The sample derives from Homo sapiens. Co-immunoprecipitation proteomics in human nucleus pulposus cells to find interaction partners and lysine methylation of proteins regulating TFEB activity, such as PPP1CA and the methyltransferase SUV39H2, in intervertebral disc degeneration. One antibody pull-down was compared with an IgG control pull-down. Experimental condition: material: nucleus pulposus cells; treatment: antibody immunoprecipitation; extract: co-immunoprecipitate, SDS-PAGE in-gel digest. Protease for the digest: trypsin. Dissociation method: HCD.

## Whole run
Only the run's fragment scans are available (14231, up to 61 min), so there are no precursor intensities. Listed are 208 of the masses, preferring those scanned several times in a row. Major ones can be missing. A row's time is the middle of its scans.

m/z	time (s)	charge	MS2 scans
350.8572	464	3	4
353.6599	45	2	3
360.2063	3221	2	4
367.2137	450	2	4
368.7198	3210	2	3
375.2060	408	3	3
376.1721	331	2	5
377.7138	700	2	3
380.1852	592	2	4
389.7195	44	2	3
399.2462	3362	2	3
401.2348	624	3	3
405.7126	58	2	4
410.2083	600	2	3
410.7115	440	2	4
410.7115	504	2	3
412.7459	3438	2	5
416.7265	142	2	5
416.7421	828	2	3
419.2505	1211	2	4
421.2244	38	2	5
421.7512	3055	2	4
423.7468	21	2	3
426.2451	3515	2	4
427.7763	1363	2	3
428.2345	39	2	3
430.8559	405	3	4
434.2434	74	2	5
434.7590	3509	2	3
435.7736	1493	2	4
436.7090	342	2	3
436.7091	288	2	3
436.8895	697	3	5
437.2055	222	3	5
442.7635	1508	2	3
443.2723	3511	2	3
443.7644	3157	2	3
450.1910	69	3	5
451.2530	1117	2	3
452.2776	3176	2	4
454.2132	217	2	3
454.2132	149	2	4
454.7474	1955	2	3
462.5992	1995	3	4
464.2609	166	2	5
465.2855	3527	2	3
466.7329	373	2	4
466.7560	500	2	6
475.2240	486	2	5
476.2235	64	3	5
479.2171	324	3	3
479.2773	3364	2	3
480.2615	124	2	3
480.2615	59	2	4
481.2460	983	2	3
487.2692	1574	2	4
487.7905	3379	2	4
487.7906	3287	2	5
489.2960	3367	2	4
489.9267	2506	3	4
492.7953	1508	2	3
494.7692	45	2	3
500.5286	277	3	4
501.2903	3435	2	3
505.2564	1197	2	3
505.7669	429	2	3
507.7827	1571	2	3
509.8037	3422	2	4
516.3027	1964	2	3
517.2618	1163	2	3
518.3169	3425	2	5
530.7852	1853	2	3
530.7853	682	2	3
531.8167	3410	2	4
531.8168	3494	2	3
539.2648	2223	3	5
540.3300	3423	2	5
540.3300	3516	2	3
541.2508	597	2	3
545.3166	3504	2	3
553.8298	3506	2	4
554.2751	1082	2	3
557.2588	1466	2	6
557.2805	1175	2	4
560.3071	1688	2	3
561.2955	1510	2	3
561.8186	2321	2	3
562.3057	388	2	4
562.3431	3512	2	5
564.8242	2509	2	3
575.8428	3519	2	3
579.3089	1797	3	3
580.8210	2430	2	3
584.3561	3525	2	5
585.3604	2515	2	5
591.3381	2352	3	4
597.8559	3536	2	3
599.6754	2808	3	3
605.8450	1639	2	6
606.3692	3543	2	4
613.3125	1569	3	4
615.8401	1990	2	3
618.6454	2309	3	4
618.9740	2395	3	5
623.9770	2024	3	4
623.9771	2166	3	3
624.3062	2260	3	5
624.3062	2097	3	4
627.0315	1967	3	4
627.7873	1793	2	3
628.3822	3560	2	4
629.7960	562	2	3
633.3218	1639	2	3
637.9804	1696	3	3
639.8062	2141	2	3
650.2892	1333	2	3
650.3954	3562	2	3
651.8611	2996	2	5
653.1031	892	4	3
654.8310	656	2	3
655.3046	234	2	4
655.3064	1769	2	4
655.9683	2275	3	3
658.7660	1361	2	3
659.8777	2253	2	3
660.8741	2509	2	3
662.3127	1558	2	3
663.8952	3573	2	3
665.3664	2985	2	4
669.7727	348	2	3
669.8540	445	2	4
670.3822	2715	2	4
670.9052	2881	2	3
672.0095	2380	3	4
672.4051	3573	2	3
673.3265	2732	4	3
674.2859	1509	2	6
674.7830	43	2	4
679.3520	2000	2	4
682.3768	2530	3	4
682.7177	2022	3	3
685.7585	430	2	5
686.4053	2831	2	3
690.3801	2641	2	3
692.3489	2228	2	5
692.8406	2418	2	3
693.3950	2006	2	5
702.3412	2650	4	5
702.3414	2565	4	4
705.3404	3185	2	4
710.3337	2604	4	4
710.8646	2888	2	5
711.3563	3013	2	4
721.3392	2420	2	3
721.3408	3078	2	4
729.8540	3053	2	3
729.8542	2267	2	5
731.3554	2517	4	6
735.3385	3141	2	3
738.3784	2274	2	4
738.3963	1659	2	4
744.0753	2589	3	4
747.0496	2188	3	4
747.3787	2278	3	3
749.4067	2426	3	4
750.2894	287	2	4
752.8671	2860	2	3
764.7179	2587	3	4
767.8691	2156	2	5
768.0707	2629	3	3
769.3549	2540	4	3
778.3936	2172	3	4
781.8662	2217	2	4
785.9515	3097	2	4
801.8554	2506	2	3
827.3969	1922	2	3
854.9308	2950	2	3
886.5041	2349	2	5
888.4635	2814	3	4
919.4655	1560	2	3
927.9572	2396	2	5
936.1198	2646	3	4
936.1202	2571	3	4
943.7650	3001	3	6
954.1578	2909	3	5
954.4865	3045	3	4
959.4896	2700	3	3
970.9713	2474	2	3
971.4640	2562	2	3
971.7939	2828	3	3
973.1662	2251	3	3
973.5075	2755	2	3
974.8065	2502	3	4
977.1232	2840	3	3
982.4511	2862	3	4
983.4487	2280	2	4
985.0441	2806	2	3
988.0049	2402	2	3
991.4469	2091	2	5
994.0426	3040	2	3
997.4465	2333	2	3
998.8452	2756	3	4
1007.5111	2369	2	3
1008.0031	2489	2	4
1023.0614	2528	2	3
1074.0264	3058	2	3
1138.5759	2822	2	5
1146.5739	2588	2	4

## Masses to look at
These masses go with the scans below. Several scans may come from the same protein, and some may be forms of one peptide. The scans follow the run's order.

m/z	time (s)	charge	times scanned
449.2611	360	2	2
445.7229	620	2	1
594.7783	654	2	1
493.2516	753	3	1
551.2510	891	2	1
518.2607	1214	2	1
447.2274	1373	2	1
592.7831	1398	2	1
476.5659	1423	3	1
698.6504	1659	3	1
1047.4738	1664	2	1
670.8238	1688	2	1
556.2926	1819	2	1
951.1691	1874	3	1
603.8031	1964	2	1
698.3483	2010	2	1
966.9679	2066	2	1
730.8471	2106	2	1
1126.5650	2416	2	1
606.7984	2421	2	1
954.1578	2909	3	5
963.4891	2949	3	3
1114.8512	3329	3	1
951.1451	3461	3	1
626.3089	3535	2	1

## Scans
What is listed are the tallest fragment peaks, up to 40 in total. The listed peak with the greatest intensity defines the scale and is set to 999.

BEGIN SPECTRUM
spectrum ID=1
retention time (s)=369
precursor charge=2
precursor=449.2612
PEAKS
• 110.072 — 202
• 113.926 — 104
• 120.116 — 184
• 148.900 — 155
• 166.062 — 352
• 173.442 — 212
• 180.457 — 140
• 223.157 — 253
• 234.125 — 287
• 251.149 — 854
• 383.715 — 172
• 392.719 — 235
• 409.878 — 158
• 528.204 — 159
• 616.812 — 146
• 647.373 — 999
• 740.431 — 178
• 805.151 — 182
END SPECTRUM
Labelled peaks:
- 647.37: y6
- 251.15: b2
- 223.16: a2
- 110.07: immonium H
Hits:
1. HLTVKGDK | uncertain, 60%
Source protein: Zinc finger protein 519 (ZNF519, Q8TB69), if the peptide is right

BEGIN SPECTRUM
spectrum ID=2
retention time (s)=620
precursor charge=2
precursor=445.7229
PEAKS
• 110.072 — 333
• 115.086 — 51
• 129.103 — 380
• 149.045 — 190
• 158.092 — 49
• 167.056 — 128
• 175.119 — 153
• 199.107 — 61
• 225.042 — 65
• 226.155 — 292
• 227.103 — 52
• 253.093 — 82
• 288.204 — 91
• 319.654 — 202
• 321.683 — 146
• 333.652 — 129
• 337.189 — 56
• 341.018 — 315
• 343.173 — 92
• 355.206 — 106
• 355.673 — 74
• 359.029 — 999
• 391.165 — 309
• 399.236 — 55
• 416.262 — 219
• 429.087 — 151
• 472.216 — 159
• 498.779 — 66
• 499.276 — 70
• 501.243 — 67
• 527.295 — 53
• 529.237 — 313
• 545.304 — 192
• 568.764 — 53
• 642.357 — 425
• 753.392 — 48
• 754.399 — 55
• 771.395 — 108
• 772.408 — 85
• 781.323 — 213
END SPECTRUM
Labelled peaks: none made
Hits: unassigned
Several fragments fit a peptide of similar m/z: RGEEGHDPKEPEQLR (4+, m/z 444.97): y1 175.12, y2 288.20, b3 343.17, y3 416.26, b4 472.22, b5 529.24, y4 545.30, y5 642.36, y6 771.40, b7 781.32

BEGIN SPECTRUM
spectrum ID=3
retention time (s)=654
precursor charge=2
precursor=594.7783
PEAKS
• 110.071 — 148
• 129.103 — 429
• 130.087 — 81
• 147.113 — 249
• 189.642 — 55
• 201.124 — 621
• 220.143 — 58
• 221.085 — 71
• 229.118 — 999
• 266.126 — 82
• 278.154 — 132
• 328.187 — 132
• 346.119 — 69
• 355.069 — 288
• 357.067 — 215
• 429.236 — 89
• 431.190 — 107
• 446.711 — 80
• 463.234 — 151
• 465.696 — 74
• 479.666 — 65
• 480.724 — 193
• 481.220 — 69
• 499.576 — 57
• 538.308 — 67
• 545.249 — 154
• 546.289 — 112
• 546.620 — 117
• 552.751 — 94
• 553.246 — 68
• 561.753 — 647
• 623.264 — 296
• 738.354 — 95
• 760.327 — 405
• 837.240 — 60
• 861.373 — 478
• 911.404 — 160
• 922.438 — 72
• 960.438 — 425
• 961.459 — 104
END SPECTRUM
Labelled peaks:
- 147.11: y1
- 278.15: y2
- 463.23: y4
- 623.26: y5
- 760.33: y6
- 861.37: y7
- 431.19: y7^2
- 960.44: y8
- 480.72: y8^2
- 545.25: y9^2
- 229.12: b2
- 328.19: b3
- 429.24: b4
- 911.40: b8
- 129.10: y1-H2O
- 130.09: y1-NH3
- 201.12: a2
- 346.12: C(+57.02)GQ internal
- 110.07: immonium H
Hits:
1. VEVTHC(+57.02)GQMK | secure, 99%
Source protein: Protein argonaute-1 (AGO1, Q9UL18) (or a close relative)

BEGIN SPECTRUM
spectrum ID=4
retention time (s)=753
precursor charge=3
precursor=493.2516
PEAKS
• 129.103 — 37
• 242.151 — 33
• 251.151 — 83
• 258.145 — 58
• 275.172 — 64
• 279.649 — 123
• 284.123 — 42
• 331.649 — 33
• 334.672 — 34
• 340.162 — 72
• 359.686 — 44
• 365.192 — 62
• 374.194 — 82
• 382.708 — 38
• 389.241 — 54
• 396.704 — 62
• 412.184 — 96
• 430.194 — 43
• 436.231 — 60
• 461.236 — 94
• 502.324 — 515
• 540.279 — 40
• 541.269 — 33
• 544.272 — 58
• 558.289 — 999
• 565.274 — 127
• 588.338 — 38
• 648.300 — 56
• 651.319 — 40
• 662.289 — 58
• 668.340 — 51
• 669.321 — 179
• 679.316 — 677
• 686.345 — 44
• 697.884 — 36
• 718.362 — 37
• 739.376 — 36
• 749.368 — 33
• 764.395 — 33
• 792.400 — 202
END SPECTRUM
Labelled peaks:
- 275.17: y2
- 461.24: y4
- 558.29: y5
- 279.65: y5^2
- 686.35: y6
- 251.15: b2
- 365.19: b3
- 436.23: b4
- 565.27: b5
- 679.32: b6
- 340.16: b6^2
- 792.40: b7
- 396.70: b7^2
- 129.10: y1-H2O
- 258.15: y2-NH3
- 540.28: y5-H2O
- 668.34: y6-H2O
- 669.32: y6-NH3
- 334.67: y6-H2O^2
- 662.29: b6-NH3
- 331.65: b6-NH3^2
- 651.32: a6
- 739.38: prec^2
- 242.15: IQ internal
- 284.12: PGE internal
- 412.18: QPGE internal
Hits:
1. IHNAENIQPGEQK | secure, 99%
Source protein: Eukaryotic translation initiation factor 4 gamma 1 (EIF4G1, Q04637)

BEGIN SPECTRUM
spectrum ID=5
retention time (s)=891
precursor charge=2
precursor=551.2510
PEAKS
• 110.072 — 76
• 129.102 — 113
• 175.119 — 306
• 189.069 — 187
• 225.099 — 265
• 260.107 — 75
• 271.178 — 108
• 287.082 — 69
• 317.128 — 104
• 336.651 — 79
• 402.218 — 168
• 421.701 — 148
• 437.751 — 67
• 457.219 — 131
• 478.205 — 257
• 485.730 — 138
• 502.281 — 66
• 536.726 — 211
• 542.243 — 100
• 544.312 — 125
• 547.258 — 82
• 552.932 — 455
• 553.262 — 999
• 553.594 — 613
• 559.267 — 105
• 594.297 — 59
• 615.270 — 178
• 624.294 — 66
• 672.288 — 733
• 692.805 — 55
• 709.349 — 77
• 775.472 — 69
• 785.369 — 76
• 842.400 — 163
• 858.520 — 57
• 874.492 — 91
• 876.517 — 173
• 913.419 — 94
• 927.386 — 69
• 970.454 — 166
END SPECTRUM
Labelled peaks:
- 175.12: y1
- 478.21: y4
- 615.27: y5
- 672.29: y6
- 336.65: y6^2
- 785.37: y7
- 842.40: y8
- 421.70: y8^2
- 457.22: y9^2
- 970.45: y10
- 485.73: y10^2
- 189.07: b2
- 260.11: b3
- 317.13: b4
- 624.29: b7
- 927.39: b10
- 542.24: prec-H2O^2
- 110.07: immonium H
Hits:
1. MGAGLGHGMDR | secure, 99%
Source protein: Heterogeneous nuclear ribonucleoprotein M (HNRNPM, P52272)

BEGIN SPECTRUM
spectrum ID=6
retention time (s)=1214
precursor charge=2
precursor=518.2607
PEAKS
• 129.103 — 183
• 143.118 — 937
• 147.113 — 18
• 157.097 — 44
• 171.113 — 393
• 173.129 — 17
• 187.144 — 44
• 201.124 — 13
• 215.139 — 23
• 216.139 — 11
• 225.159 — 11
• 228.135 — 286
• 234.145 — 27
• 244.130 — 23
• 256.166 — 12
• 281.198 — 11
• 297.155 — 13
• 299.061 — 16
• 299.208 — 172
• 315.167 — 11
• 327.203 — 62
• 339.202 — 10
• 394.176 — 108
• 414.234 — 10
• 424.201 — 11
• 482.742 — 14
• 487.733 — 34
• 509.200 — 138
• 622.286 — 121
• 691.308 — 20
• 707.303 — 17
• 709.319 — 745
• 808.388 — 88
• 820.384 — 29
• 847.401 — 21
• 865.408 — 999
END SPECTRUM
Labelled peaks:
- 147.11: y1
- 622.29: y5
- 709.32: y6
- 808.39: y7
- 865.41: y8
- 482.74: y9^2
- 171.11: b2
- 228.14: b3
- 327.20: b4
- 414.23: b5
- 129.10: y1-H2O
- 691.31: y6-H2O
- 847.40: y8-H2O
- 424.20: y8-H2O^2
- 143.12: a2
- 299.21: a4
- 157.10: VG internal
- 244.13: GVS internal
- 256.17: VGV internal
Hits:
1. AVGVSTC(+57.02)DVK | favoured, 75%

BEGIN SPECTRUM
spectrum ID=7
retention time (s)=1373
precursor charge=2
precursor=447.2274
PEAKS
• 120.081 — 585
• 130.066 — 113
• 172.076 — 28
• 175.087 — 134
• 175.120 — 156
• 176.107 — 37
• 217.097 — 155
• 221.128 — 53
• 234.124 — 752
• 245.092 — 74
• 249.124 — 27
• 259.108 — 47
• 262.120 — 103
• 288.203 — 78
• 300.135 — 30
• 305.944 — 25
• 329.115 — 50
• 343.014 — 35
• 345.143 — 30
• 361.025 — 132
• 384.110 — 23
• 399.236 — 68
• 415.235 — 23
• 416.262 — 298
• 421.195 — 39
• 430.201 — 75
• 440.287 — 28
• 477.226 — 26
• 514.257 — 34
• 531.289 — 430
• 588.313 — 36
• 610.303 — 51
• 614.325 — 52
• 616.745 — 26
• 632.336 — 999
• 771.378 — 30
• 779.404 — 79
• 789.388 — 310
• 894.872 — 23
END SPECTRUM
Labelled peaks:
- 175.12: y1
- 288.20: y2
- 416.26: y3
- 531.29: y4
- 632.34: y5
- 779.40: y6
- 262.12: b2
- 399.24: y3-NH3
- 514.26: y4-NH3
- 614.33: y5-H2O
- 245.09: b2-NH3
- 234.12: a2
- 221.13: FT-CO internal
- 249.12: FT internal
- 345.14: TDQ internal
- 120.08: immonium F
Hits:
1. NFTDQLR | secure, 99%
Source protein: Protein argonaute-1 (AGO1, Q9UL18)

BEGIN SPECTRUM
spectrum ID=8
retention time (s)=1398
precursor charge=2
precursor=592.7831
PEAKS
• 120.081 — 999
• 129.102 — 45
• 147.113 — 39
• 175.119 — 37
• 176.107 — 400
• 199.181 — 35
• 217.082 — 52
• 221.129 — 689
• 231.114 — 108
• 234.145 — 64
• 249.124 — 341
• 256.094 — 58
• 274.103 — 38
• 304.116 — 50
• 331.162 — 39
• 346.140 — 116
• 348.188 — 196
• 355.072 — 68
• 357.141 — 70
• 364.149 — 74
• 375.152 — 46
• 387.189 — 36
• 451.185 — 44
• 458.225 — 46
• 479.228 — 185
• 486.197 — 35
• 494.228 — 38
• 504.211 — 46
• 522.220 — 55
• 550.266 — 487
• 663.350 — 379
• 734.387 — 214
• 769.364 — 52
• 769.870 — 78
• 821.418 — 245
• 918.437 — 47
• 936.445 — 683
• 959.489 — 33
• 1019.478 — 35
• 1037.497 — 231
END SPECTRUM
Labelled peaks:
- 147.11: y1
- 234.15: y2
- 348.19: y3
- 479.23: y4
- 550.27: y5
- 663.35: y6
- 734.39: y7
- 821.42: y8
- 936.45: y9
- 1037.50: y10
- 249.12: b2
- 364.15: b3
- 451.19: b4
- 522.22: b5
- 129.10: y1-H2O
- 331.16: y3-NH3
- 918.44: y9-H2O
- 1019.48: y10-H2O
- 231.11: b2-H2O
- 346.14: b3-H2O
- 504.21: b5-H2O
- 221.13: a2
- 494.23: a5
- 217.08: TD internal
- 256.09: DSA-H2O internal
- 274.10: DSA internal
- 304.12: TDS internal
- 375.15: TDSA internal
- 387.19: DSAI internal
- 120.08: immonium F
Hits:
1. FTDSAIAMNSK | secure, 99%
Source protein: Ataxin-2-like protein (ATXN2L, Q8WWM7)

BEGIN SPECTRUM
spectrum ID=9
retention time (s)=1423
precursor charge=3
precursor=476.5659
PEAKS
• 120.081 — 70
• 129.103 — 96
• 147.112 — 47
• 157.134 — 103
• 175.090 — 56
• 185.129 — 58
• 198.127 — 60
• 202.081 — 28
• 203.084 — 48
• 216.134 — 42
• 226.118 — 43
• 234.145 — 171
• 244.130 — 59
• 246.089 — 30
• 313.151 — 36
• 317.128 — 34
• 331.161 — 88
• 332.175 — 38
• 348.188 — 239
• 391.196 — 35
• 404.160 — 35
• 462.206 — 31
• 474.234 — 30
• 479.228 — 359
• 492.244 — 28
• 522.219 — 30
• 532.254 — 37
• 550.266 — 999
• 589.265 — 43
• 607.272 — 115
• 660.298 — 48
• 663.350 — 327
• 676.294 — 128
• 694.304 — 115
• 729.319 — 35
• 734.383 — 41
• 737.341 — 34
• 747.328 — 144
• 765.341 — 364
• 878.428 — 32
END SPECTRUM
Compared with scan 8, this peptide measures about 243.12 Da heavier. The peaks in common include scan 8's y1, y2, y3, y4, y5, y6 and y7. Shifted by that mass: that scan's b2 to 492.24 (b4 here), b3 to 607.27 (b5 here), b4 to 694.30 (b6 here), b5 to 765.34 (b7 here).
Labelled peaks:
- 147.11: y1
- 234.15: y2
- 348.19: y3
- 479.23: y4
- 550.27: y5
- 663.35: y6
- 332.18: y6^2
- 734.38: y7
- 244.13: b2
- 391.20: b3
- 492.24: b4
- 607.27: b5
- 694.30: b6
- 765.34: b7
- 878.43: b8
- 129.10: y1-H2O
- 331.16: y3-NH3
- 462.21: y4-NH3
- 532.25: y5-H2O
- 226.12: b2-H2O
- 474.23: b4-H2O
- 589.27: b5-H2O
- 676.29: b6-H2O
- 747.33: b7-H2O
- 216.13: a2
- 737.34: a7
- 157.13: AI-CO internal
- 175.09: AM-CO internal
- 185.13: AI internal
- 202.08: NS internal
- 203.08: AM internal
- 246.09: MN internal
- 317.13: AMN internal
- 404.16: AMNS internal
- 120.08: immonium F
Hits:
1. DKFTDSAIAMNSK | secure, 99%
Source protein: Ataxin-2-like protein (ATXN2L, Q8WWM7)

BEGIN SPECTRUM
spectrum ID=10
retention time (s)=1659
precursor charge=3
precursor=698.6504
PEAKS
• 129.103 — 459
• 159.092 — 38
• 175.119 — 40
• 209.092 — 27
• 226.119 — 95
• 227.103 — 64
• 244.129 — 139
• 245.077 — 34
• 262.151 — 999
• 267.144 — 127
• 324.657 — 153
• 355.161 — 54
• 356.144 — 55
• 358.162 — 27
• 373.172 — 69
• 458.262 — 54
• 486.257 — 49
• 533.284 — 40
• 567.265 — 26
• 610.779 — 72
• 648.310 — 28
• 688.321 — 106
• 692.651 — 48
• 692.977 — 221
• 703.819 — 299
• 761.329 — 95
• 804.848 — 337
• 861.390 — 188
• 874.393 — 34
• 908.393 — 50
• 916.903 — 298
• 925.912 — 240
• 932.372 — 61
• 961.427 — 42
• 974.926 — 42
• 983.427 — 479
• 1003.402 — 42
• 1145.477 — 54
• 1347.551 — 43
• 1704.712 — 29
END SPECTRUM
Labelled peaks:
- 175.12: y1
- 262.15: y2
- 533.28: y4
- 267.14: y4^2
- 648.31: y5
- 324.66: y5^2
- 567.27: y10^2
- 610.78: y11^2
- 703.82: y12^2
- 761.33: y13^2
- 804.85: y14^2
- 861.39: y15^2
- 925.91: y16^2
- 983.43: y17^2
- 244.13: b2
- 373.17: b3
- 486.26: b4
- 688.32: b6
- 874.39: b7
- 961.43: b8
- 916.90: b16^2
- 932.37: y8-NH3
- 1003.40: y9-NH3
- 226.12: b2-H2O
- 227.10: b2-NH3
- 355.16: b3-H2O
- 356.14: b3-NH3
- 908.39: b16-NH3^2
- 458.26: a4
- 692.65: prec-H2O^3
- 692.98: prec-NH3^3
- 245.08: DE internal
- 358.16: DEL internal
- 159.09: immonium W
Hits:
1. KDELSDWSLAGEDDRDSR | secure, 99%
Source protein: RNA-binding protein FXR1 (FXR1, P51114)

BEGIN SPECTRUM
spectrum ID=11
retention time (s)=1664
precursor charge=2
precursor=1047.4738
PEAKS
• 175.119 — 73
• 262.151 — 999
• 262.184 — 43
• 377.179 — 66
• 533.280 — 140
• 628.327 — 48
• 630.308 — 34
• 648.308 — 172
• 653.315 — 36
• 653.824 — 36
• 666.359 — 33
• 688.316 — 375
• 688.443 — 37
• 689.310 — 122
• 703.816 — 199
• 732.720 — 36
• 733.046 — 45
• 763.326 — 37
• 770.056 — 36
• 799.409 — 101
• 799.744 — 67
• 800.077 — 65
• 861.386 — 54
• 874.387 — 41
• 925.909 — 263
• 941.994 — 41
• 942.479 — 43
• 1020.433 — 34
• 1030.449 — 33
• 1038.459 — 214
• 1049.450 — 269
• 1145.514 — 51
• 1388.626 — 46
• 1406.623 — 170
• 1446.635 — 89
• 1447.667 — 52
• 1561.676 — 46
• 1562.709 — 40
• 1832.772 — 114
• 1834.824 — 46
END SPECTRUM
Same neutral mass as scan 10, in a different charge state and at about the same time. The peaks in common include that scan's b7, y1, y2, y4, y5, y12^2, y15^2 and y16^2.
Labelled peaks:
- 175.12: y1
- 262.15: y2
- 377.18: y3
- 533.28: y4
- 648.31: y5
- 763.33: y6
- 1020.43: y9
- 1406.62: y12
- 703.82: y12^2
- 861.39: y15^2
- 925.91: y16^2
- 688.32: b6
- 874.39: b7
- 1446.64: b13
- 1561.68: b14
- 1832.77: b16
- 1388.63: y12-H2O
- 1038.46: prec-H2O^2
Hits:
1. KDELSDWSLAGEDDRDSR | secure, 99%
Source protein: RNA-binding protein FXR1 (FXR1, P51114)

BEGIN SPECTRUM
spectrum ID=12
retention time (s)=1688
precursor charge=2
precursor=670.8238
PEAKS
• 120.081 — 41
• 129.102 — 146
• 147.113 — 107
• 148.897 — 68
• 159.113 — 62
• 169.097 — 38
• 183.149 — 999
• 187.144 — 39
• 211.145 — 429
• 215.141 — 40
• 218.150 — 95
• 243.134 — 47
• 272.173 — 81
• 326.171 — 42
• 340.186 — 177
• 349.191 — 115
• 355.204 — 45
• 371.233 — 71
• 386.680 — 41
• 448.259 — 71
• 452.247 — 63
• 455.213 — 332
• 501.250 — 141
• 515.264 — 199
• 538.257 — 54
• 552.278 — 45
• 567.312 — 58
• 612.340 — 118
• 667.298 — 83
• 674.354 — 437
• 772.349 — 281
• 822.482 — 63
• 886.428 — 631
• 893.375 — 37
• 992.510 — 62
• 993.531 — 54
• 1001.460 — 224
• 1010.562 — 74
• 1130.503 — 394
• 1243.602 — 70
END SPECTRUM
Labelled peaks:
- 147.11: y1
- 218.15: y2
- 349.19: y3
- 448.26: y4
- 674.35: y6
- 886.43: y8
- 1001.46: y9
- 1130.50: y10
- 211.15: b2
- 340.19: b3
- 455.21: b4
- 667.30: b6
- 129.10: y1-H2O
- 772.35: y7-NH3
- 386.68: y7-NH3^2
- 183.15: a2
- 215.14: IE-CO internal
- 243.13: IE internal
- 326.17: PEV internal
Hits:
1. PIEDPDPEVMAK | secure, 99%
Source protein: Heterogeneous nuclear ribonucleoprotein Q (SYNCRIP, O60506)

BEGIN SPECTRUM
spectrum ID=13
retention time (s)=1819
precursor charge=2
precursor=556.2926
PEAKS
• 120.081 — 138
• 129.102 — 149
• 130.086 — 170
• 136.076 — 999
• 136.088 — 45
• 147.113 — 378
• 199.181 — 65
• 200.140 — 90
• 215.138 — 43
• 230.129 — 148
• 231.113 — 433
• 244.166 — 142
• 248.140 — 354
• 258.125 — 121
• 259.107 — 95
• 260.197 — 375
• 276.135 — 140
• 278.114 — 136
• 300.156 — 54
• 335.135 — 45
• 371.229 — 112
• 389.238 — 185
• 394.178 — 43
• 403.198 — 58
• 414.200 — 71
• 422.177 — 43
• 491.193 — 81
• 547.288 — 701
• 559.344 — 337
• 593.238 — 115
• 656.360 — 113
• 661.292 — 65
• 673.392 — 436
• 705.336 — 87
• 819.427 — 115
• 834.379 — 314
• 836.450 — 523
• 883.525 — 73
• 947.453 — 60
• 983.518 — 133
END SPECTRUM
Labelled peaks:
- 147.11: y1
- 260.20: y2
- 389.24: y3
- 559.34: y5
- 673.39: y6
- 836.45: y7
- 983.52: y8
- 276.14: b2
- 129.10: y1-H2O
- 130.09: y1-NH3
- 371.23: y3-H2O
- 656.36: y6-NH3
- 819.43: y7-NH3
- 258.13: b2-H2O
- 259.11: b2-NH3
- 593.24: b5-NH3
- 705.34: b6-H2O
- 834.38: b7-H2O
- 947.45: b8-H2O
- 248.14: a2
- 547.29: prec-H2O^2
- 278.11: YN internal
- 300.16: GIE internal
- 335.14: YNG internal
- 414.20: NGIE internal
- 120.08: immonium F
- 136.08: immonium Y
Hits:
1. QFYNGIEIK | secure, 99%
Source protein: Protein argonaute-1 (AGO1, Q9UL18)

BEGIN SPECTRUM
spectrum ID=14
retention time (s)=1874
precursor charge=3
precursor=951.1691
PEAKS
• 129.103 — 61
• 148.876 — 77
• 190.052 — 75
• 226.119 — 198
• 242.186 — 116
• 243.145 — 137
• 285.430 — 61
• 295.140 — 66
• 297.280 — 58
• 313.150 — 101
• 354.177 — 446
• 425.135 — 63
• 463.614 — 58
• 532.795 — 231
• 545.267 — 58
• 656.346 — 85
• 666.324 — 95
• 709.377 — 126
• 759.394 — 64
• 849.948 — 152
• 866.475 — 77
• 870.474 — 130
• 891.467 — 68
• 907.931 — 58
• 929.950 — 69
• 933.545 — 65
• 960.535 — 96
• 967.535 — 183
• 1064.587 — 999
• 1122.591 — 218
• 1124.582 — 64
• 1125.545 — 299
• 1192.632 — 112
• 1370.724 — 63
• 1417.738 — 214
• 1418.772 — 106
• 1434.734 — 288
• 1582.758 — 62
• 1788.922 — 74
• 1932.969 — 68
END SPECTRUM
Labelled peaks:
- 870.47: y8
- 967.54: y9
- 1064.59: y10
- 532.80: y10^2
- 1192.63: y11
- 1417.74: y13
- 709.38: y13^2
- 190.05: b1
- 656.35: b5
- 866.48: b7
- 1122.59: b9
- 1434.73: b12
- 226.12: PQ internal
- 242.19: LK internal
- 295.14: QPS-H2O internal
- 313.15: QPS internal
- 354.18: QQP internal
Hits:
1. (+42.01)-M(+15.99)LKPQPLQQPSQPQQPPPTQQAVAR | probable, 90%
Source protein: Ataxin-2-like protein (ATXN2L, Q8WWM7)

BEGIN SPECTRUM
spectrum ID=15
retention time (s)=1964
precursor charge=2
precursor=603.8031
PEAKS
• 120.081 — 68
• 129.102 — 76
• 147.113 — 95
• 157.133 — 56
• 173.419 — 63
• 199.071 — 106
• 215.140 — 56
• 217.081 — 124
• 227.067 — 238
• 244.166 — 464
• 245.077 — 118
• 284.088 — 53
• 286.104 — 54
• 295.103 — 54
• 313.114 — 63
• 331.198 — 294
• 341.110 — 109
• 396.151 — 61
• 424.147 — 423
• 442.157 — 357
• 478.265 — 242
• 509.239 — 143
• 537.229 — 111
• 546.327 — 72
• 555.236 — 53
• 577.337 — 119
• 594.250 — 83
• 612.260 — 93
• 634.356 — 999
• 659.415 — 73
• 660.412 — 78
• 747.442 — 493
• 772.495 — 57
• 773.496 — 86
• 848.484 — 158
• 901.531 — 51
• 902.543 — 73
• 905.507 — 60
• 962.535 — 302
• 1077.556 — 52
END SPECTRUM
Labelled peaks:
- 147.11: y1
- 244.17: y2
- 331.20: y3
- 478.27: y4
- 577.34: y5
- 634.36: y6
- 747.44: y7
- 848.48: y8
- 905.51: y9
- 962.54: y10
- 1077.56: y11
- 245.08: b2
- 129.10: y1-H2O
- 227.07: b2-H2O
- 284.09: b3-H2O
- 341.11: b4-H2O
- 442.16: b5-H2O
- 555.24: b6-H2O
- 612.26: b7-H2O
- 217.08: a2
- 215.14: TL internal
- 120.08: immonium F
Hits:
1. EDGGTLGVFSPK | secure, 99%
Source protein: Isoform 3 of Kinesin-like protein KIF1B (KIF1B, O60333-3) (or a close relative)

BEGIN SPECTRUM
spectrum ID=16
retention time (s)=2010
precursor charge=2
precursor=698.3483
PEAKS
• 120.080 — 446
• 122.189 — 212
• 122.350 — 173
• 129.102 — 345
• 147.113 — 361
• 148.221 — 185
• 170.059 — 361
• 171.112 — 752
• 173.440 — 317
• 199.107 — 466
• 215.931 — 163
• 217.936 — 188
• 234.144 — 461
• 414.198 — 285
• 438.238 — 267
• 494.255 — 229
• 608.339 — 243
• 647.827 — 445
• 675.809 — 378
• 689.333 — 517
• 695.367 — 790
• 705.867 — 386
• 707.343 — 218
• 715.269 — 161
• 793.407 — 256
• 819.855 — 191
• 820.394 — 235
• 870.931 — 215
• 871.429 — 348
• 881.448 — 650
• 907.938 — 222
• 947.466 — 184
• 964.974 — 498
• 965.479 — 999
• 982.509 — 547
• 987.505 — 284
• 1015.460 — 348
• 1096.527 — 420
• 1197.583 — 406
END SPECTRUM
Labelled peaks:
- 147.11: y1
- 234.14: y2
- 438.24: y4
- 608.34: y6
- 695.37: y7
- 881.45: y8
- 982.51: y9
- 1096.53: y10
- 1197.58: y11
- 647.83: y12^2
- 199.11: b2
- 414.20: b4
- 129.10: y1-H2O
- 965.48: y9-NH3
- 171.11: a2
- 689.33: prec-H2O^2
- 120.08: immonium F
Hits:
1. TPTNTWSGLGFSK | secure, 99%
Source protein: Protein bicaudal C homolog 1 (BICC1, Q9H694)

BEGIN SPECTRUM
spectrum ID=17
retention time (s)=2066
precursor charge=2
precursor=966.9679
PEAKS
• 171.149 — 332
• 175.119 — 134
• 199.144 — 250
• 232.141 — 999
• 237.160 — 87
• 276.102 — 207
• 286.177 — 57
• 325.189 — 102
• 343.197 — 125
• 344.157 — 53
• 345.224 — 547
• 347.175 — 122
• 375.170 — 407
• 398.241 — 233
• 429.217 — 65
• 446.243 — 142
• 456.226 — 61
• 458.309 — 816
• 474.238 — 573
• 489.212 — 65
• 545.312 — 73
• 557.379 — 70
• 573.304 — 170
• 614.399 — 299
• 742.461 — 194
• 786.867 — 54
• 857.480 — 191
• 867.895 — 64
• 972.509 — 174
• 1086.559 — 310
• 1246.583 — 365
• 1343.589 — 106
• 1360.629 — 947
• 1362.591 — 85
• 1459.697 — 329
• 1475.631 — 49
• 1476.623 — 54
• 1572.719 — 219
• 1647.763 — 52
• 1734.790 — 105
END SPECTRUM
Labelled peaks:
- 175.12: y1
- 232.14: y2
- 345.22: y3
- 458.31: y4
- 557.38: y5
- 614.40: y6
- 742.46: y7
- 857.48: y8
- 972.51: y9
- 1086.56: y10
- 1246.58: y11
- 1360.63: y12
- 1459.70: y13
- 1647.76: y15
- 1734.79: y16
- 867.90: y16^2
- 199.14: b2
- 286.18: b3
- 343.20: b4
- 474.24: b5
- 573.30: b6
- 1475.63: b14
- 1343.59: y12-NH3
- 1572.72: y14-H2O
- 786.87: y14-H2O^2
- 325.19: b4-H2O
- 456.23: b5-H2O
- 171.15: a2
- 446.24: a5
- 545.31: a6
- 276.10: SGM internal
- 375.17: VSGM internal
- 398.24: QGVL internal
- 1476.62: b14 iso1
Hits:
1. VVSGMVNC(+57.02)NDDQGVLLGR | secure, 99%
Source protein: Protein-glutamine gamma-glutamyltransferase 2 (TGM2, P21980)

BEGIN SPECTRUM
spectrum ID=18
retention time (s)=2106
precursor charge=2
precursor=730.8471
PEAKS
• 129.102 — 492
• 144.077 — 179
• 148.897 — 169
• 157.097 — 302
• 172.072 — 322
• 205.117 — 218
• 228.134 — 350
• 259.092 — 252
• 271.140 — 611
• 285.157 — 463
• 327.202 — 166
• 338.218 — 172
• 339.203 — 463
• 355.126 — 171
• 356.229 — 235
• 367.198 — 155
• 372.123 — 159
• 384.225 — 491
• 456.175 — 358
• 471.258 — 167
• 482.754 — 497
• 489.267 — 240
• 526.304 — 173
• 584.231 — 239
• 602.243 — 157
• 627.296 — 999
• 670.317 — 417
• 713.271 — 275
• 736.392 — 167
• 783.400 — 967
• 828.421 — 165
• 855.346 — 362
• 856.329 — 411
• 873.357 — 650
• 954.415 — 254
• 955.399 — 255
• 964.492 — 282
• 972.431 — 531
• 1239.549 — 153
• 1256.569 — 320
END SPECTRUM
Labelled peaks:
- 205.12: y2
- 489.27: y5
- 259.09: b2
- 602.24: b5
- 873.36: b8
- 972.43: b9
- 1256.57: b12
- 471.26: y5-H2O
- 355.13: b3-H2O
- 456.18: b4-H2O
- 584.23: b5-H2O
- 713.27: b6-H2O
- 855.35: b8-H2O
- 856.33: b8-NH3
- 954.42: b9-H2O
- 955.40: b9-NH3
- 1239.55: b12-NH3
- 271.14: NGV internal
- 285.16: LNG internal
- 327.20: VLN internal
- 384.23: VLNG internal
Hits:
1. EENTQEAAVLNGVS | probable, 90%
Source protein: RNA-binding protein FXR1 (FXR1, P51114)

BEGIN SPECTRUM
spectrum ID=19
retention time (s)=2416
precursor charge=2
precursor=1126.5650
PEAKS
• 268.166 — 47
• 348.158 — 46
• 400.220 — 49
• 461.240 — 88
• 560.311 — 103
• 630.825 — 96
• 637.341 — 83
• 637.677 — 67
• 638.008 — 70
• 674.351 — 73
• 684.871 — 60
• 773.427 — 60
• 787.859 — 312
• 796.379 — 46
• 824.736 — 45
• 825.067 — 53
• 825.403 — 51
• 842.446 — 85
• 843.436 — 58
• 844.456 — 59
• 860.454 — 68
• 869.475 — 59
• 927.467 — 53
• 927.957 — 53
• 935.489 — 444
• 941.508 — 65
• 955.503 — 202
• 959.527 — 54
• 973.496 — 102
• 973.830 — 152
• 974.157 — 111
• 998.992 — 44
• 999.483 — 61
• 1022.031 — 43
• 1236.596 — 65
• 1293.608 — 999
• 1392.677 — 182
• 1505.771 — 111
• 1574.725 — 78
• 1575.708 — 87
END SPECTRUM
Labelled peaks:
- 1293.61: y11
- 1392.68: y12
- 1505.77: y13
- 400.22: b4
- 860.45: b8
- 959.53: b9
- 268.17: b3-H2O
- 842.45: b8-H2O
- 941.51: b9-H2O
- 348.16: PSY internal
- 461.24: PSYL internal
- 560.31: PSYLV internal
Hits:
1. VSVNPSYLVPESDYTNNVVR | uncertain, 60%
Source protein: Protein-lysine 6-oxidase (LOX, P28300), if the peptide is right

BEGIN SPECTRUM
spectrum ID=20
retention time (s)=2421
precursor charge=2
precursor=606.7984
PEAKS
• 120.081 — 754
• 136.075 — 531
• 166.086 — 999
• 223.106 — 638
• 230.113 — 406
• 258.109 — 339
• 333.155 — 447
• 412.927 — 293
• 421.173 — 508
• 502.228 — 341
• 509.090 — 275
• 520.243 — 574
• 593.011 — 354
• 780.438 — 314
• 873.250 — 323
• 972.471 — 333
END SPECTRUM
Labelled peaks:
- 166.09: y1
- 223.11: y2
- 258.11: b2
- 421.17: b3
- 520.24: b4
- 333.16: y3-H2O
- 502.23: b4-H2O
- 972.47: b8-H2O
- 230.11: a2
- 120.08: immonium F
- 136.08: immonium Y
Hits:
1. QEYVLTQQGF | secure, 99%
Source protein: Protein-glutamine gamma-glutamyltransferase 2 (TGM2, P21980)

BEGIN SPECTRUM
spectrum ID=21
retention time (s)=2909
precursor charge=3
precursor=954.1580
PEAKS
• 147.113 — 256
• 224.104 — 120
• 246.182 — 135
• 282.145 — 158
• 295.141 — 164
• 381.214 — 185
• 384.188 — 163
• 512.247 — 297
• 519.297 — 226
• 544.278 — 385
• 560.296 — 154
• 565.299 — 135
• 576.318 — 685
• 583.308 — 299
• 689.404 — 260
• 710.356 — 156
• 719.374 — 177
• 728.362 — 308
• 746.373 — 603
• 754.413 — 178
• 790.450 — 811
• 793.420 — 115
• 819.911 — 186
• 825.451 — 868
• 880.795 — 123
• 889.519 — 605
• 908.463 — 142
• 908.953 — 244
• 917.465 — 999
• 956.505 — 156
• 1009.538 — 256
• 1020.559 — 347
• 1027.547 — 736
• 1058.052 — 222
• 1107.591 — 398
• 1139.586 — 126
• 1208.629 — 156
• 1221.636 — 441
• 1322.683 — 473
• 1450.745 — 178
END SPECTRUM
Labelled peaks:
- 147.11: y1
- 246.18: y2
- 519.30: y4
- 576.32: y5
- 689.40: y6
- 790.45: y7
- 889.52: y8
- 1020.56: y9
- 1107.59: y10
- 1221.64: y11
- 1322.68: y12
- 1450.75: y13
- 917.47: y18^2
- 1058.05: y21^2
- 1139.59: y22^2
- 583.31: b6
- 746.37: b7
- 956.51: b9
- 1027.55: b10
- 908.46: y18-H2O^2
- 908.95: y18-NH3^2
- 282.15: b3-H2O
- 565.30: b6-H2O
- 728.36: b7-H2O
- 381.21: PPSV internal
- 384.19: PGSAA internal
- 512.25: PGSAAQ internal
- 544.28: PPSVY internal
Hits:
1. TTPPSVYPLAPGSAAQTNSMVTLGC(+57.02)LVK | secure, 99%

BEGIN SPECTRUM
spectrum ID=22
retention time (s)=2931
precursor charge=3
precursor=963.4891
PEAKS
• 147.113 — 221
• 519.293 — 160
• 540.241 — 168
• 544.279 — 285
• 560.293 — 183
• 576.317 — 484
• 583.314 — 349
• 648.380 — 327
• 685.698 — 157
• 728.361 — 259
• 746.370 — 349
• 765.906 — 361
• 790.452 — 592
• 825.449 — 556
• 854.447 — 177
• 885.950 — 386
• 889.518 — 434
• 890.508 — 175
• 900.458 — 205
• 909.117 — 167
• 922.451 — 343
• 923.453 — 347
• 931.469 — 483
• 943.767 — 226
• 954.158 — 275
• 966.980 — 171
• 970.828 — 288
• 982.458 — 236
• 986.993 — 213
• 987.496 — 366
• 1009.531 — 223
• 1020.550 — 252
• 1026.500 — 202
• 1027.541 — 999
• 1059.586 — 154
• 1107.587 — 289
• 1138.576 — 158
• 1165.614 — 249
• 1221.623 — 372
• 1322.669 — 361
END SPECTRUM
Labelled peaks:
- 147.11: y1
- 519.29: y4
- 576.32: y5
- 790.45: y7
- 889.52: y8
- 1020.55: y9
- 1107.59: y10
- 1221.62: y11
- 1322.67: y12
- 931.47: y18^2
- 966.98: y19^2
- 583.31: b6
- 746.37: b7
- 1027.54: b10
- 922.45: y18-H2O^2
- 728.36: b7-H2O
- 1009.53: b10-H2O
- 540.24: PGS(+27.99)AAQ internal
- 544.28: PPSVY internal
Hits:
1. TTPPSVYPLAPGS(+27.99)AAQTNSMVTLGC(+57.02)LVK | outside chance, 35%

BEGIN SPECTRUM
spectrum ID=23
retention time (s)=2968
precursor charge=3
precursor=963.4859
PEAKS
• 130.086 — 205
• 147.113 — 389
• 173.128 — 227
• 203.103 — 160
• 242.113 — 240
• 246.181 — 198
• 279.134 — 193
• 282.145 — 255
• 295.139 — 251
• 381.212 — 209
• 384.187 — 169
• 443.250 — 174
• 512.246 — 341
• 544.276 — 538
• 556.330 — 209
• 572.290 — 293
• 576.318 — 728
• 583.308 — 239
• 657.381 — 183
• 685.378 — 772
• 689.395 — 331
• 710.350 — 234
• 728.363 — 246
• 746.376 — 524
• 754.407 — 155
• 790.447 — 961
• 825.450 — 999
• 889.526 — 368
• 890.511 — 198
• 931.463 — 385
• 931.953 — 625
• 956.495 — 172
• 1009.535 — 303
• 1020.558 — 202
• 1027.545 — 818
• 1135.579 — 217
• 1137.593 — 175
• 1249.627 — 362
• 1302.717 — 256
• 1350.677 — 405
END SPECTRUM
Against scan 21, this peptide measures about 27.98 Da heavier. Recurring here: that scan's b7, b10, y1, y2, y5, y6, y7 and y9. Shifted by that mass, divided by the ion's charge: scan 21's y10 to 1135.58, y11 to 1249.63, y12 to 1350.68, y18^2 to 931.46.
Labelled peaks:
- 147.11: y1
- 246.18: y2
- 576.32: y5
- 689.40: y6
- 790.45: y7
- 1020.56: y9
- 1135.58: y10
- 1249.63: y11
- 1350.68: y12
- 931.46: y18^2
- 203.10: b2
- 583.31: b6
- 746.38: b7
- 1027.55: b10
- 130.09: y1-NH3
- 282.15: b3-H2O
- 728.36: b7-H2O
- 1009.54: b10-H2O
- 242.11: PGS internal
- 381.21: PPSV internal
- 384.19: PGSAA internal
- 512.25: PGSAAQ internal
- 544.28: PPSVY internal
Hits:
1. TTPPSVYPLAPGSAAQTNS(+27.99)MVTLGC(+57.02)LVK | probable, 90%

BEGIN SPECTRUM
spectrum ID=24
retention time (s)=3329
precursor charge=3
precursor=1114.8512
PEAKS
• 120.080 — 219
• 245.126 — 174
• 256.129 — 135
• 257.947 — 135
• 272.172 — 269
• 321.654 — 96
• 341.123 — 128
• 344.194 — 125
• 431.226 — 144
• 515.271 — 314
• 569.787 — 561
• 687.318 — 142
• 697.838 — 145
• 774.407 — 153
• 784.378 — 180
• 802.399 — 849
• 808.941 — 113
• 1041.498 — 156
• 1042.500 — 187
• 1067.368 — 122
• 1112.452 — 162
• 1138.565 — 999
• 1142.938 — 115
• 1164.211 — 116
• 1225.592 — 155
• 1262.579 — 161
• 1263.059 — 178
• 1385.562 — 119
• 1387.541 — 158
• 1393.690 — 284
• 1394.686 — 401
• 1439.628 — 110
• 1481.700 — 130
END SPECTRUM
Labelled peaks:
- 272.17: y2
- 515.27: y4
- 687.32: y6
- 1138.57: y11
- 569.79: y11^2
- 1225.59: y12
- 1393.69: y14
- 802.40: b7
- 774.41: a7
- 256.13: SPA internal
- 344.19: PFV internal
- 120.08: immonium F
- 1394.69: y14 iso1
Hits:
1. LEESPFVPYDFM(+15.99)NSSTSPASPPGSIGDGWPR at M+2 | favoured, 70%
2. LEESPFVP(+15.99)YDFMNSSTSPASPPGSIGDGWPR at M+2 | outside chance, 15%
Localization is not certain.
Source protein: Trinucleotide repeat-containing gene 6A protein (TNRC6A, Q8NDV7)

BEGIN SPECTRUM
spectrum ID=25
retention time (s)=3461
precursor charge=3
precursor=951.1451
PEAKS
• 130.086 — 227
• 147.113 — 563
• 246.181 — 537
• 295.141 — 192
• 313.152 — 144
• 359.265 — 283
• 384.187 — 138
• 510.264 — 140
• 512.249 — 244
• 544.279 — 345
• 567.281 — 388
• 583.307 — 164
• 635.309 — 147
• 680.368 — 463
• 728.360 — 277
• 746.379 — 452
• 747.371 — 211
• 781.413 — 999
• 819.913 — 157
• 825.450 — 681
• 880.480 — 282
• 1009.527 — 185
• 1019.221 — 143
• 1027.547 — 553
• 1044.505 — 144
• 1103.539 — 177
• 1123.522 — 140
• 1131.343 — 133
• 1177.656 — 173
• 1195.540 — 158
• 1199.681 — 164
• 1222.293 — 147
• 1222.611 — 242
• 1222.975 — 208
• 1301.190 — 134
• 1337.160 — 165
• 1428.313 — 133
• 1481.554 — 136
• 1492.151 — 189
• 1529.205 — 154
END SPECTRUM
Labelled peaks:
- 147.11: y1
- 246.18: y2
- 359.27: y3
- 510.26: y4
- 567.28: y5
- 680.37: y6
- 781.41: y7
- 880.48: y8
- 583.31: b6
- 746.38: b7
- 1027.55: b10
- 130.09: y1-NH3
- 728.36: b7-H2O
- 1009.53: b10-H2O
- 313.15: APGS internal
- 384.19: PGSAA internal
- 512.25: PGSAAQ internal
- 544.28: PPSVY internal
Hits:
1. TTPPSVYPLAPGSAAQTNSMVTLGC(+47.98)LVK | uncertain, 40%

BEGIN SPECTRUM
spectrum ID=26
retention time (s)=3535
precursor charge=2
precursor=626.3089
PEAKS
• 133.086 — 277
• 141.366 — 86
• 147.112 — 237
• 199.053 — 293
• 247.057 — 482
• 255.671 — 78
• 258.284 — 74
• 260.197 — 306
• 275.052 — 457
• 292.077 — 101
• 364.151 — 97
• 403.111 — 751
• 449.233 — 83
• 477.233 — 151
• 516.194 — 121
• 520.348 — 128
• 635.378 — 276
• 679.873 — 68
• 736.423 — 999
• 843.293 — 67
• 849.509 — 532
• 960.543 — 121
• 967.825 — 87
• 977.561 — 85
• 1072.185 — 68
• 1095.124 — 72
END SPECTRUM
Labelled peaks:
- 147.11: y1
- 260.20: y2
- 736.42: y6
- 516.19: b5
- 364.15: YEA internal
- 477.23: ALYE internal
Hits:
1. EEADALYEALK | probable, 90%
Source protein: Apolipoprotein L4 (APOL4, Q9BPW4)

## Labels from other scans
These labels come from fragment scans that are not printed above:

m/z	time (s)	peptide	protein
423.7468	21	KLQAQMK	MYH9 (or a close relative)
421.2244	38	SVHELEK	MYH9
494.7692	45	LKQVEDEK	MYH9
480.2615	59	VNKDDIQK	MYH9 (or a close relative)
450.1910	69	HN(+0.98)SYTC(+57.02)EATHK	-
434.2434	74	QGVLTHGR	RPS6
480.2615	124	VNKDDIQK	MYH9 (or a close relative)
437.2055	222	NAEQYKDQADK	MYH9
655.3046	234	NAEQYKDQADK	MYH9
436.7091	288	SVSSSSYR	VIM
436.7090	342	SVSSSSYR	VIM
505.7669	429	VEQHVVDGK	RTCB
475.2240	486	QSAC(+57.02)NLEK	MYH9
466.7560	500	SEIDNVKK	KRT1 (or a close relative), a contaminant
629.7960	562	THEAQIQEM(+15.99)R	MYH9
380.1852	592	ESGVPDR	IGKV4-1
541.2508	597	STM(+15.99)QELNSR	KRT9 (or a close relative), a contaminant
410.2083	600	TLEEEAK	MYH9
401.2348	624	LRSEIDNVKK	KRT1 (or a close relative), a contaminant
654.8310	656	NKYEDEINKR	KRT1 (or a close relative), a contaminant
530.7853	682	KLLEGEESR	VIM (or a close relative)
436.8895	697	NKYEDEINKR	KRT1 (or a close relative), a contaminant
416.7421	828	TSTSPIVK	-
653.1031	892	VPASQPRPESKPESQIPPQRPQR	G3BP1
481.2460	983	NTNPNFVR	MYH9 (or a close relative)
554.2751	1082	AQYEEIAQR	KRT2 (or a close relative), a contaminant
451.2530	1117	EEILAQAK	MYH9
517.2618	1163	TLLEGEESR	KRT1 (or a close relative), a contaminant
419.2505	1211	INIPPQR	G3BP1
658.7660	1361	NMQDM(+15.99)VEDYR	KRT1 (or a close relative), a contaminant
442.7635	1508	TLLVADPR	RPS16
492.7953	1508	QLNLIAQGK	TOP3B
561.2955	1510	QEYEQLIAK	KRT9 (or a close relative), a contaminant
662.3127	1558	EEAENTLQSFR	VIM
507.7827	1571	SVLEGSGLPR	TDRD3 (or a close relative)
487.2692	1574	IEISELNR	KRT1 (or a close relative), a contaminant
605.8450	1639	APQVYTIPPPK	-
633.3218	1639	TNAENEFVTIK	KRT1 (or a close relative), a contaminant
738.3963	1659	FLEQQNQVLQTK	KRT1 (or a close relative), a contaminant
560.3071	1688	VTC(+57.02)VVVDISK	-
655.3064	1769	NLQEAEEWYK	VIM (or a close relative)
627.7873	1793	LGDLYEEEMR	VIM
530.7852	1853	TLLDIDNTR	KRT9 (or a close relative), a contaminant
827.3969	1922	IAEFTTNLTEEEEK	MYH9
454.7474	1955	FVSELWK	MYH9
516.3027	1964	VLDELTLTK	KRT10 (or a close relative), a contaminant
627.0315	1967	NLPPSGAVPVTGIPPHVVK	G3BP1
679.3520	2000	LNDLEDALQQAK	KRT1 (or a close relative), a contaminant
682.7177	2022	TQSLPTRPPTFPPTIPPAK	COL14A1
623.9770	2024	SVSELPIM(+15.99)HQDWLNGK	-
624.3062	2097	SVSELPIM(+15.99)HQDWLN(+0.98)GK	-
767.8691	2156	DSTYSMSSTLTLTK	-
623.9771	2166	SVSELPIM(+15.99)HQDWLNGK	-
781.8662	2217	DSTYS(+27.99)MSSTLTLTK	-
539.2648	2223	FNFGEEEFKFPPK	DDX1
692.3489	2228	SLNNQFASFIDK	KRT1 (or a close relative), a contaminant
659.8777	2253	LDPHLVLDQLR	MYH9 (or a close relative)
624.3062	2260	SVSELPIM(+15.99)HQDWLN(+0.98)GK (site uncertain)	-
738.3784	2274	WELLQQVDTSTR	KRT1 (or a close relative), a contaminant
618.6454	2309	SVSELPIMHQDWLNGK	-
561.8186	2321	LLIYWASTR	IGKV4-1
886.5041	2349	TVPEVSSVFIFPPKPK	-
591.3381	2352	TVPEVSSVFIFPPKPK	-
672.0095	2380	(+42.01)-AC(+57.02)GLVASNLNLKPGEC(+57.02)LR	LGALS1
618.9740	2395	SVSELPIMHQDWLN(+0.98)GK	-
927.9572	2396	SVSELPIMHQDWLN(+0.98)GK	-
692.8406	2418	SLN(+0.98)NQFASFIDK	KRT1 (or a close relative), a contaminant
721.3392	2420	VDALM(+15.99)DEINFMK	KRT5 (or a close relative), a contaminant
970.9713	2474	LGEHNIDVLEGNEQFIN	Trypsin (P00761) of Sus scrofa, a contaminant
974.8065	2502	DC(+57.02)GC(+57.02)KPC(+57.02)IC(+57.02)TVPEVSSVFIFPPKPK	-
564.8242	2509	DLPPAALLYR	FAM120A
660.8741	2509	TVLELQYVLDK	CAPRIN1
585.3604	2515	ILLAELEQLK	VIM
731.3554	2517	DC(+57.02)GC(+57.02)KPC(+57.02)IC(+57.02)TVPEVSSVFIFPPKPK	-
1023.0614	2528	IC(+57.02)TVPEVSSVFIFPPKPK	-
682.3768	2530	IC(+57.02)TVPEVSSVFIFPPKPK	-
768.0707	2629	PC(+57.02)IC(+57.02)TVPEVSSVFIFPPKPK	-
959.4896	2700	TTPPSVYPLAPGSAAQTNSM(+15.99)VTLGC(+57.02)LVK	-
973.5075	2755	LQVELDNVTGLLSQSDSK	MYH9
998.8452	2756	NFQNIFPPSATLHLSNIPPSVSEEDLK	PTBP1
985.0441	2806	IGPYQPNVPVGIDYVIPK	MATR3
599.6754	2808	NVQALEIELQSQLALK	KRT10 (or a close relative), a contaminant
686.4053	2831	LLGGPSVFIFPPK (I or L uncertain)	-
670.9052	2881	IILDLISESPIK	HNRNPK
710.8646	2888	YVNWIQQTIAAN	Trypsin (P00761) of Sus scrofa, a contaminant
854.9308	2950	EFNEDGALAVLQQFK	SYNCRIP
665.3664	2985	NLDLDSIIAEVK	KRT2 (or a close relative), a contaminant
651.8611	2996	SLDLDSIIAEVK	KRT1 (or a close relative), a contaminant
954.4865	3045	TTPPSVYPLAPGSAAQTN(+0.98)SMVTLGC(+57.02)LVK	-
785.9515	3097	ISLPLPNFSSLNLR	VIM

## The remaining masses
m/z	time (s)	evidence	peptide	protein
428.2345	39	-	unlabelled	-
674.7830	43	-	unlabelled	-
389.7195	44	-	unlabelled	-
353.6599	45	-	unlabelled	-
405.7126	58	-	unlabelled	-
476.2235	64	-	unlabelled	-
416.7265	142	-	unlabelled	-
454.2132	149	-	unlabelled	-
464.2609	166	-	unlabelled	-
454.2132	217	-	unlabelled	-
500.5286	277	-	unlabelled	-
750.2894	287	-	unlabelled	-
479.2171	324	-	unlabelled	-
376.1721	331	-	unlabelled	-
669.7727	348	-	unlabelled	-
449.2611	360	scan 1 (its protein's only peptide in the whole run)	HLTVKGDK (uncertain)	ZNF519, if the peptide is right (rests on one peptide)
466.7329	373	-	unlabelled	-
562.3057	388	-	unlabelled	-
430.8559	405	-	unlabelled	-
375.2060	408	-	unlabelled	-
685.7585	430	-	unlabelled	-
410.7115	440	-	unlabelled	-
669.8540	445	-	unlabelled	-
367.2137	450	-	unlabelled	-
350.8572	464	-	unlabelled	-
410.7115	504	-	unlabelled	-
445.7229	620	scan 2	unlabelled	-
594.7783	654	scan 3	VEVTHC(+57.02)GQMK	AGO1 (or a close relative)
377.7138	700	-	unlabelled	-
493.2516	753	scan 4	IHNAENIQPGEQK	EIF4G1
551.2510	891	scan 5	MGAGLGHGMDR	HNRNPM
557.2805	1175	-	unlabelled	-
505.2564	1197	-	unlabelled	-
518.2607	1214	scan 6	AVGVSTC(+57.02)DVK (uncertain)	-
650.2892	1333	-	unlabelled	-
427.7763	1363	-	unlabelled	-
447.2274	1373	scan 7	NFTDQLR	AGO1
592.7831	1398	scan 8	FTDSAIAMNSK	ATXN2L
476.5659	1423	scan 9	DKFTDSAIAMNSK	ATXN2L
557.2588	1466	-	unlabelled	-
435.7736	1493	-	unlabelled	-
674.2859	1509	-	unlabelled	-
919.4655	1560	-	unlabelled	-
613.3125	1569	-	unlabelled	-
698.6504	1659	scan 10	KDELSDWSLAGEDDRDSR	FXR1
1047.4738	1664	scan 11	KDELSDWSLAGEDDRDSR	FXR1
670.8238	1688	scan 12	PIEDPDPEVMAK	SYNCRIP
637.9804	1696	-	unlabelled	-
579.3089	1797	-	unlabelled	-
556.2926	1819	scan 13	QFYNGIEIK	AGO1
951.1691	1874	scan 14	(+42.01)-M(+15.99)LKPQPLQQPSQPQQPPPTQQAVAR	ATXN2L
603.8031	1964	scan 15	EDGGTLGVFSPK	KIF1B (or a close relative)
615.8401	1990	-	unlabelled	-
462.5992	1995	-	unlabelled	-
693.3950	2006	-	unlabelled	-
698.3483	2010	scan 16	TPTNTWSGLGFSK	BICC1
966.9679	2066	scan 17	VVSGMVNC(+57.02)NDDQGVLLGR	TGM2
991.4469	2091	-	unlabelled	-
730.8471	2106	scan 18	EENTQEAAVLNGVS	FXR1
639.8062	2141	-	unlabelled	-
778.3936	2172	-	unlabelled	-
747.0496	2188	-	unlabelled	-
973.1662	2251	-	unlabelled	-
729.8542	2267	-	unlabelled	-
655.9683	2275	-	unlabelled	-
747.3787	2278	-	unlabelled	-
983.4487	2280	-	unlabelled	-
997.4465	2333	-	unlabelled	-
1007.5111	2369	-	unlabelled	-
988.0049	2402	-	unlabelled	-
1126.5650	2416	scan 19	VSVNPSYLVPESDYTNNVVR (uncertain)	LOX, if the peptide is right
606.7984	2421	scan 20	QEYVLTQQGF	TGM2
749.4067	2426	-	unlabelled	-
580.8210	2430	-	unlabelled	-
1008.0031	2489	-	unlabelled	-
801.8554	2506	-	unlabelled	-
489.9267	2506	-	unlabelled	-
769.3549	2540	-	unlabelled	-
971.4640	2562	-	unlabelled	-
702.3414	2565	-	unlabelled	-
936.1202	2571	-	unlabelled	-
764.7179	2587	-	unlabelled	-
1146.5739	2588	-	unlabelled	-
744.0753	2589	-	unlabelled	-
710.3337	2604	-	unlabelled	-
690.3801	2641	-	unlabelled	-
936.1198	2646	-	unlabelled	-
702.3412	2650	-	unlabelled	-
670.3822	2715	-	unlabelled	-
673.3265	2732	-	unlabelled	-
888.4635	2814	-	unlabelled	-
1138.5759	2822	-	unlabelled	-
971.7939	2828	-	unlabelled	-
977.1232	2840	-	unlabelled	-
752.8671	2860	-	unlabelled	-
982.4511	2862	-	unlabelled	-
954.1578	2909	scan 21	TTPPSVYPLAPGSAAQTNSMVTLGC(+57.02)LVK	-
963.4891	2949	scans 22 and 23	TTPPSVYPLAPGSAAQTNS(+27.99)MVTLGC(+57.02)LVK	-
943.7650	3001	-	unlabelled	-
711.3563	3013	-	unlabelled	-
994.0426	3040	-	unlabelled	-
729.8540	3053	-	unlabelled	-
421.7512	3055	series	probably a PEG-type polymer or detergent, one of a series 44.026 Da apart in neutral mass	-
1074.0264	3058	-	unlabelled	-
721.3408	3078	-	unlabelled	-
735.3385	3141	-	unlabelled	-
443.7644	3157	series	probably a PEG-type polymer or detergent, one of a series 44.026 Da apart in neutral mass	-
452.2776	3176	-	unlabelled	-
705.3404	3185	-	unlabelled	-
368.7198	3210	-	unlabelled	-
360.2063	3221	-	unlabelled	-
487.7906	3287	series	probably a PEG-type polymer or detergent, one of a series 44.026 Da apart in neutral mass	-
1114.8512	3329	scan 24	LEESPFVPYDFM(+15.99)NSSTSPASPPGSIGDGWPR at M+2 (site uncertain)	TNRC6A
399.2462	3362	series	probably a PEG-type polymer or detergent, one of a series 44.026 Da apart in neutral mass	-
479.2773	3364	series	probably a PEG-type polymer or detergent, one of a series 44.026 Da apart in neutral mass	-
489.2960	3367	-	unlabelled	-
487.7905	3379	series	probably a PEG-type polymer or detergent, one of a series 44.026 Da apart in neutral mass	-
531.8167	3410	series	probably a PEG-type polymer or detergent, one of a series 44.026 Da apart in neutral mass	-
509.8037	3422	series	probably a PEG-type polymer or detergent, one of a series 44.026 Da apart in neutral mass	-
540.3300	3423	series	probably a PEG-type polymer or detergent, one of a series 44.026 Da apart in neutral mass	-
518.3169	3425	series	probably a PEG-type polymer or detergent, one of a series 44.026 Da apart in neutral mass	-
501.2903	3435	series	probably a PEG-type polymer or detergent, one of a series 44.026 Da apart in neutral mass	-
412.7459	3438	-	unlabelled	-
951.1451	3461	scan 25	TTPPSVYPLAPGSAAQTNSMVTLGC(+47.98)LVK (only a guess)	-
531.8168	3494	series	probably a PEG-type polymer or detergent, one of a series 44.026 Da apart in neutral mass	-
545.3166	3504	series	probably a PEG-type polymer or detergent, one of a series 44.026 Da apart in neutral mass	-
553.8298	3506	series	probably a PEG-type polymer or detergent, one of a series 44.026 Da apart in neutral mass	-
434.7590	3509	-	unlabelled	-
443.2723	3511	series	probably a PEG-type polymer or detergent, one of a series 44.026 Da apart in neutral mass	-
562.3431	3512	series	probably a PEG-type polymer or detergent, one of a series 44.026 Da apart in neutral mass	-
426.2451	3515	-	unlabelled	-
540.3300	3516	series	probably a PEG-type polymer or detergent, one of a series 44.026 Da apart in neutral mass	-
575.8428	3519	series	probably a PEG-type polymer or detergent, one of a series 44.026 Da apart in neutral mass	-
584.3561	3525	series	probably a PEG-type polymer or detergent, one of a series 44.026 Da apart in neutral mass	-
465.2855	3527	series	probably a PEG-type polymer or detergent, one of a series 44.026 Da apart in neutral mass	-
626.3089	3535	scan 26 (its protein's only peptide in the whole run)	EEADALYEALK	APOL4 (rests on one peptide)
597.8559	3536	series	probably a PEG-type polymer or detergent, one of a series 44.026 Da apart in neutral mass	-
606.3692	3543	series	probably a PEG-type polymer or detergent, one of a series 44.026 Da apart in neutral mass	-
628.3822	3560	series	probably a PEG-type polymer or detergent, one of a series 44.026 Da apart in neutral mass	-
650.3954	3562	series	probably a PEG-type polymer or detergent, one of a series 44.026 Da apart in neutral mass	-
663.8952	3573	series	probably a PEG-type polymer or detergent, one of a series 44.026 Da apart in neutral mass	-
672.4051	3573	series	probably a PEG-type polymer or detergent, one of a series 44.026 Da apart in neutral mass	-

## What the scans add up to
- Scans 3, 7 and 13: 3 peptides of Protein argonaute-1 (AGO1, Q9UL18). These scans cover residues 265-274, 439-447 and 467-473 of its 857 residues. 1 of the peptides could also come from a close relative.
- Scans 8, 9 and 14: 3 peptides of Ataxin-2-like protein (ATXN2L, Q8WWM7). These scans cover residues 1-25 and 206-218 of its 1075 residues.
- Scans 10, 11 and 18: 2 peptides of RNA-binding protein FXR1 (FXR1, P51114). These scans cover residues 416-433 and 608-621 of its 621 residues.
- Scans 17 and 20: 2 peptides of Protein-glutamine gamma-glutamyltransferase 2 (TGM2, P21980). These scans cover residues 157-166 and 223-240 of its 687 residues.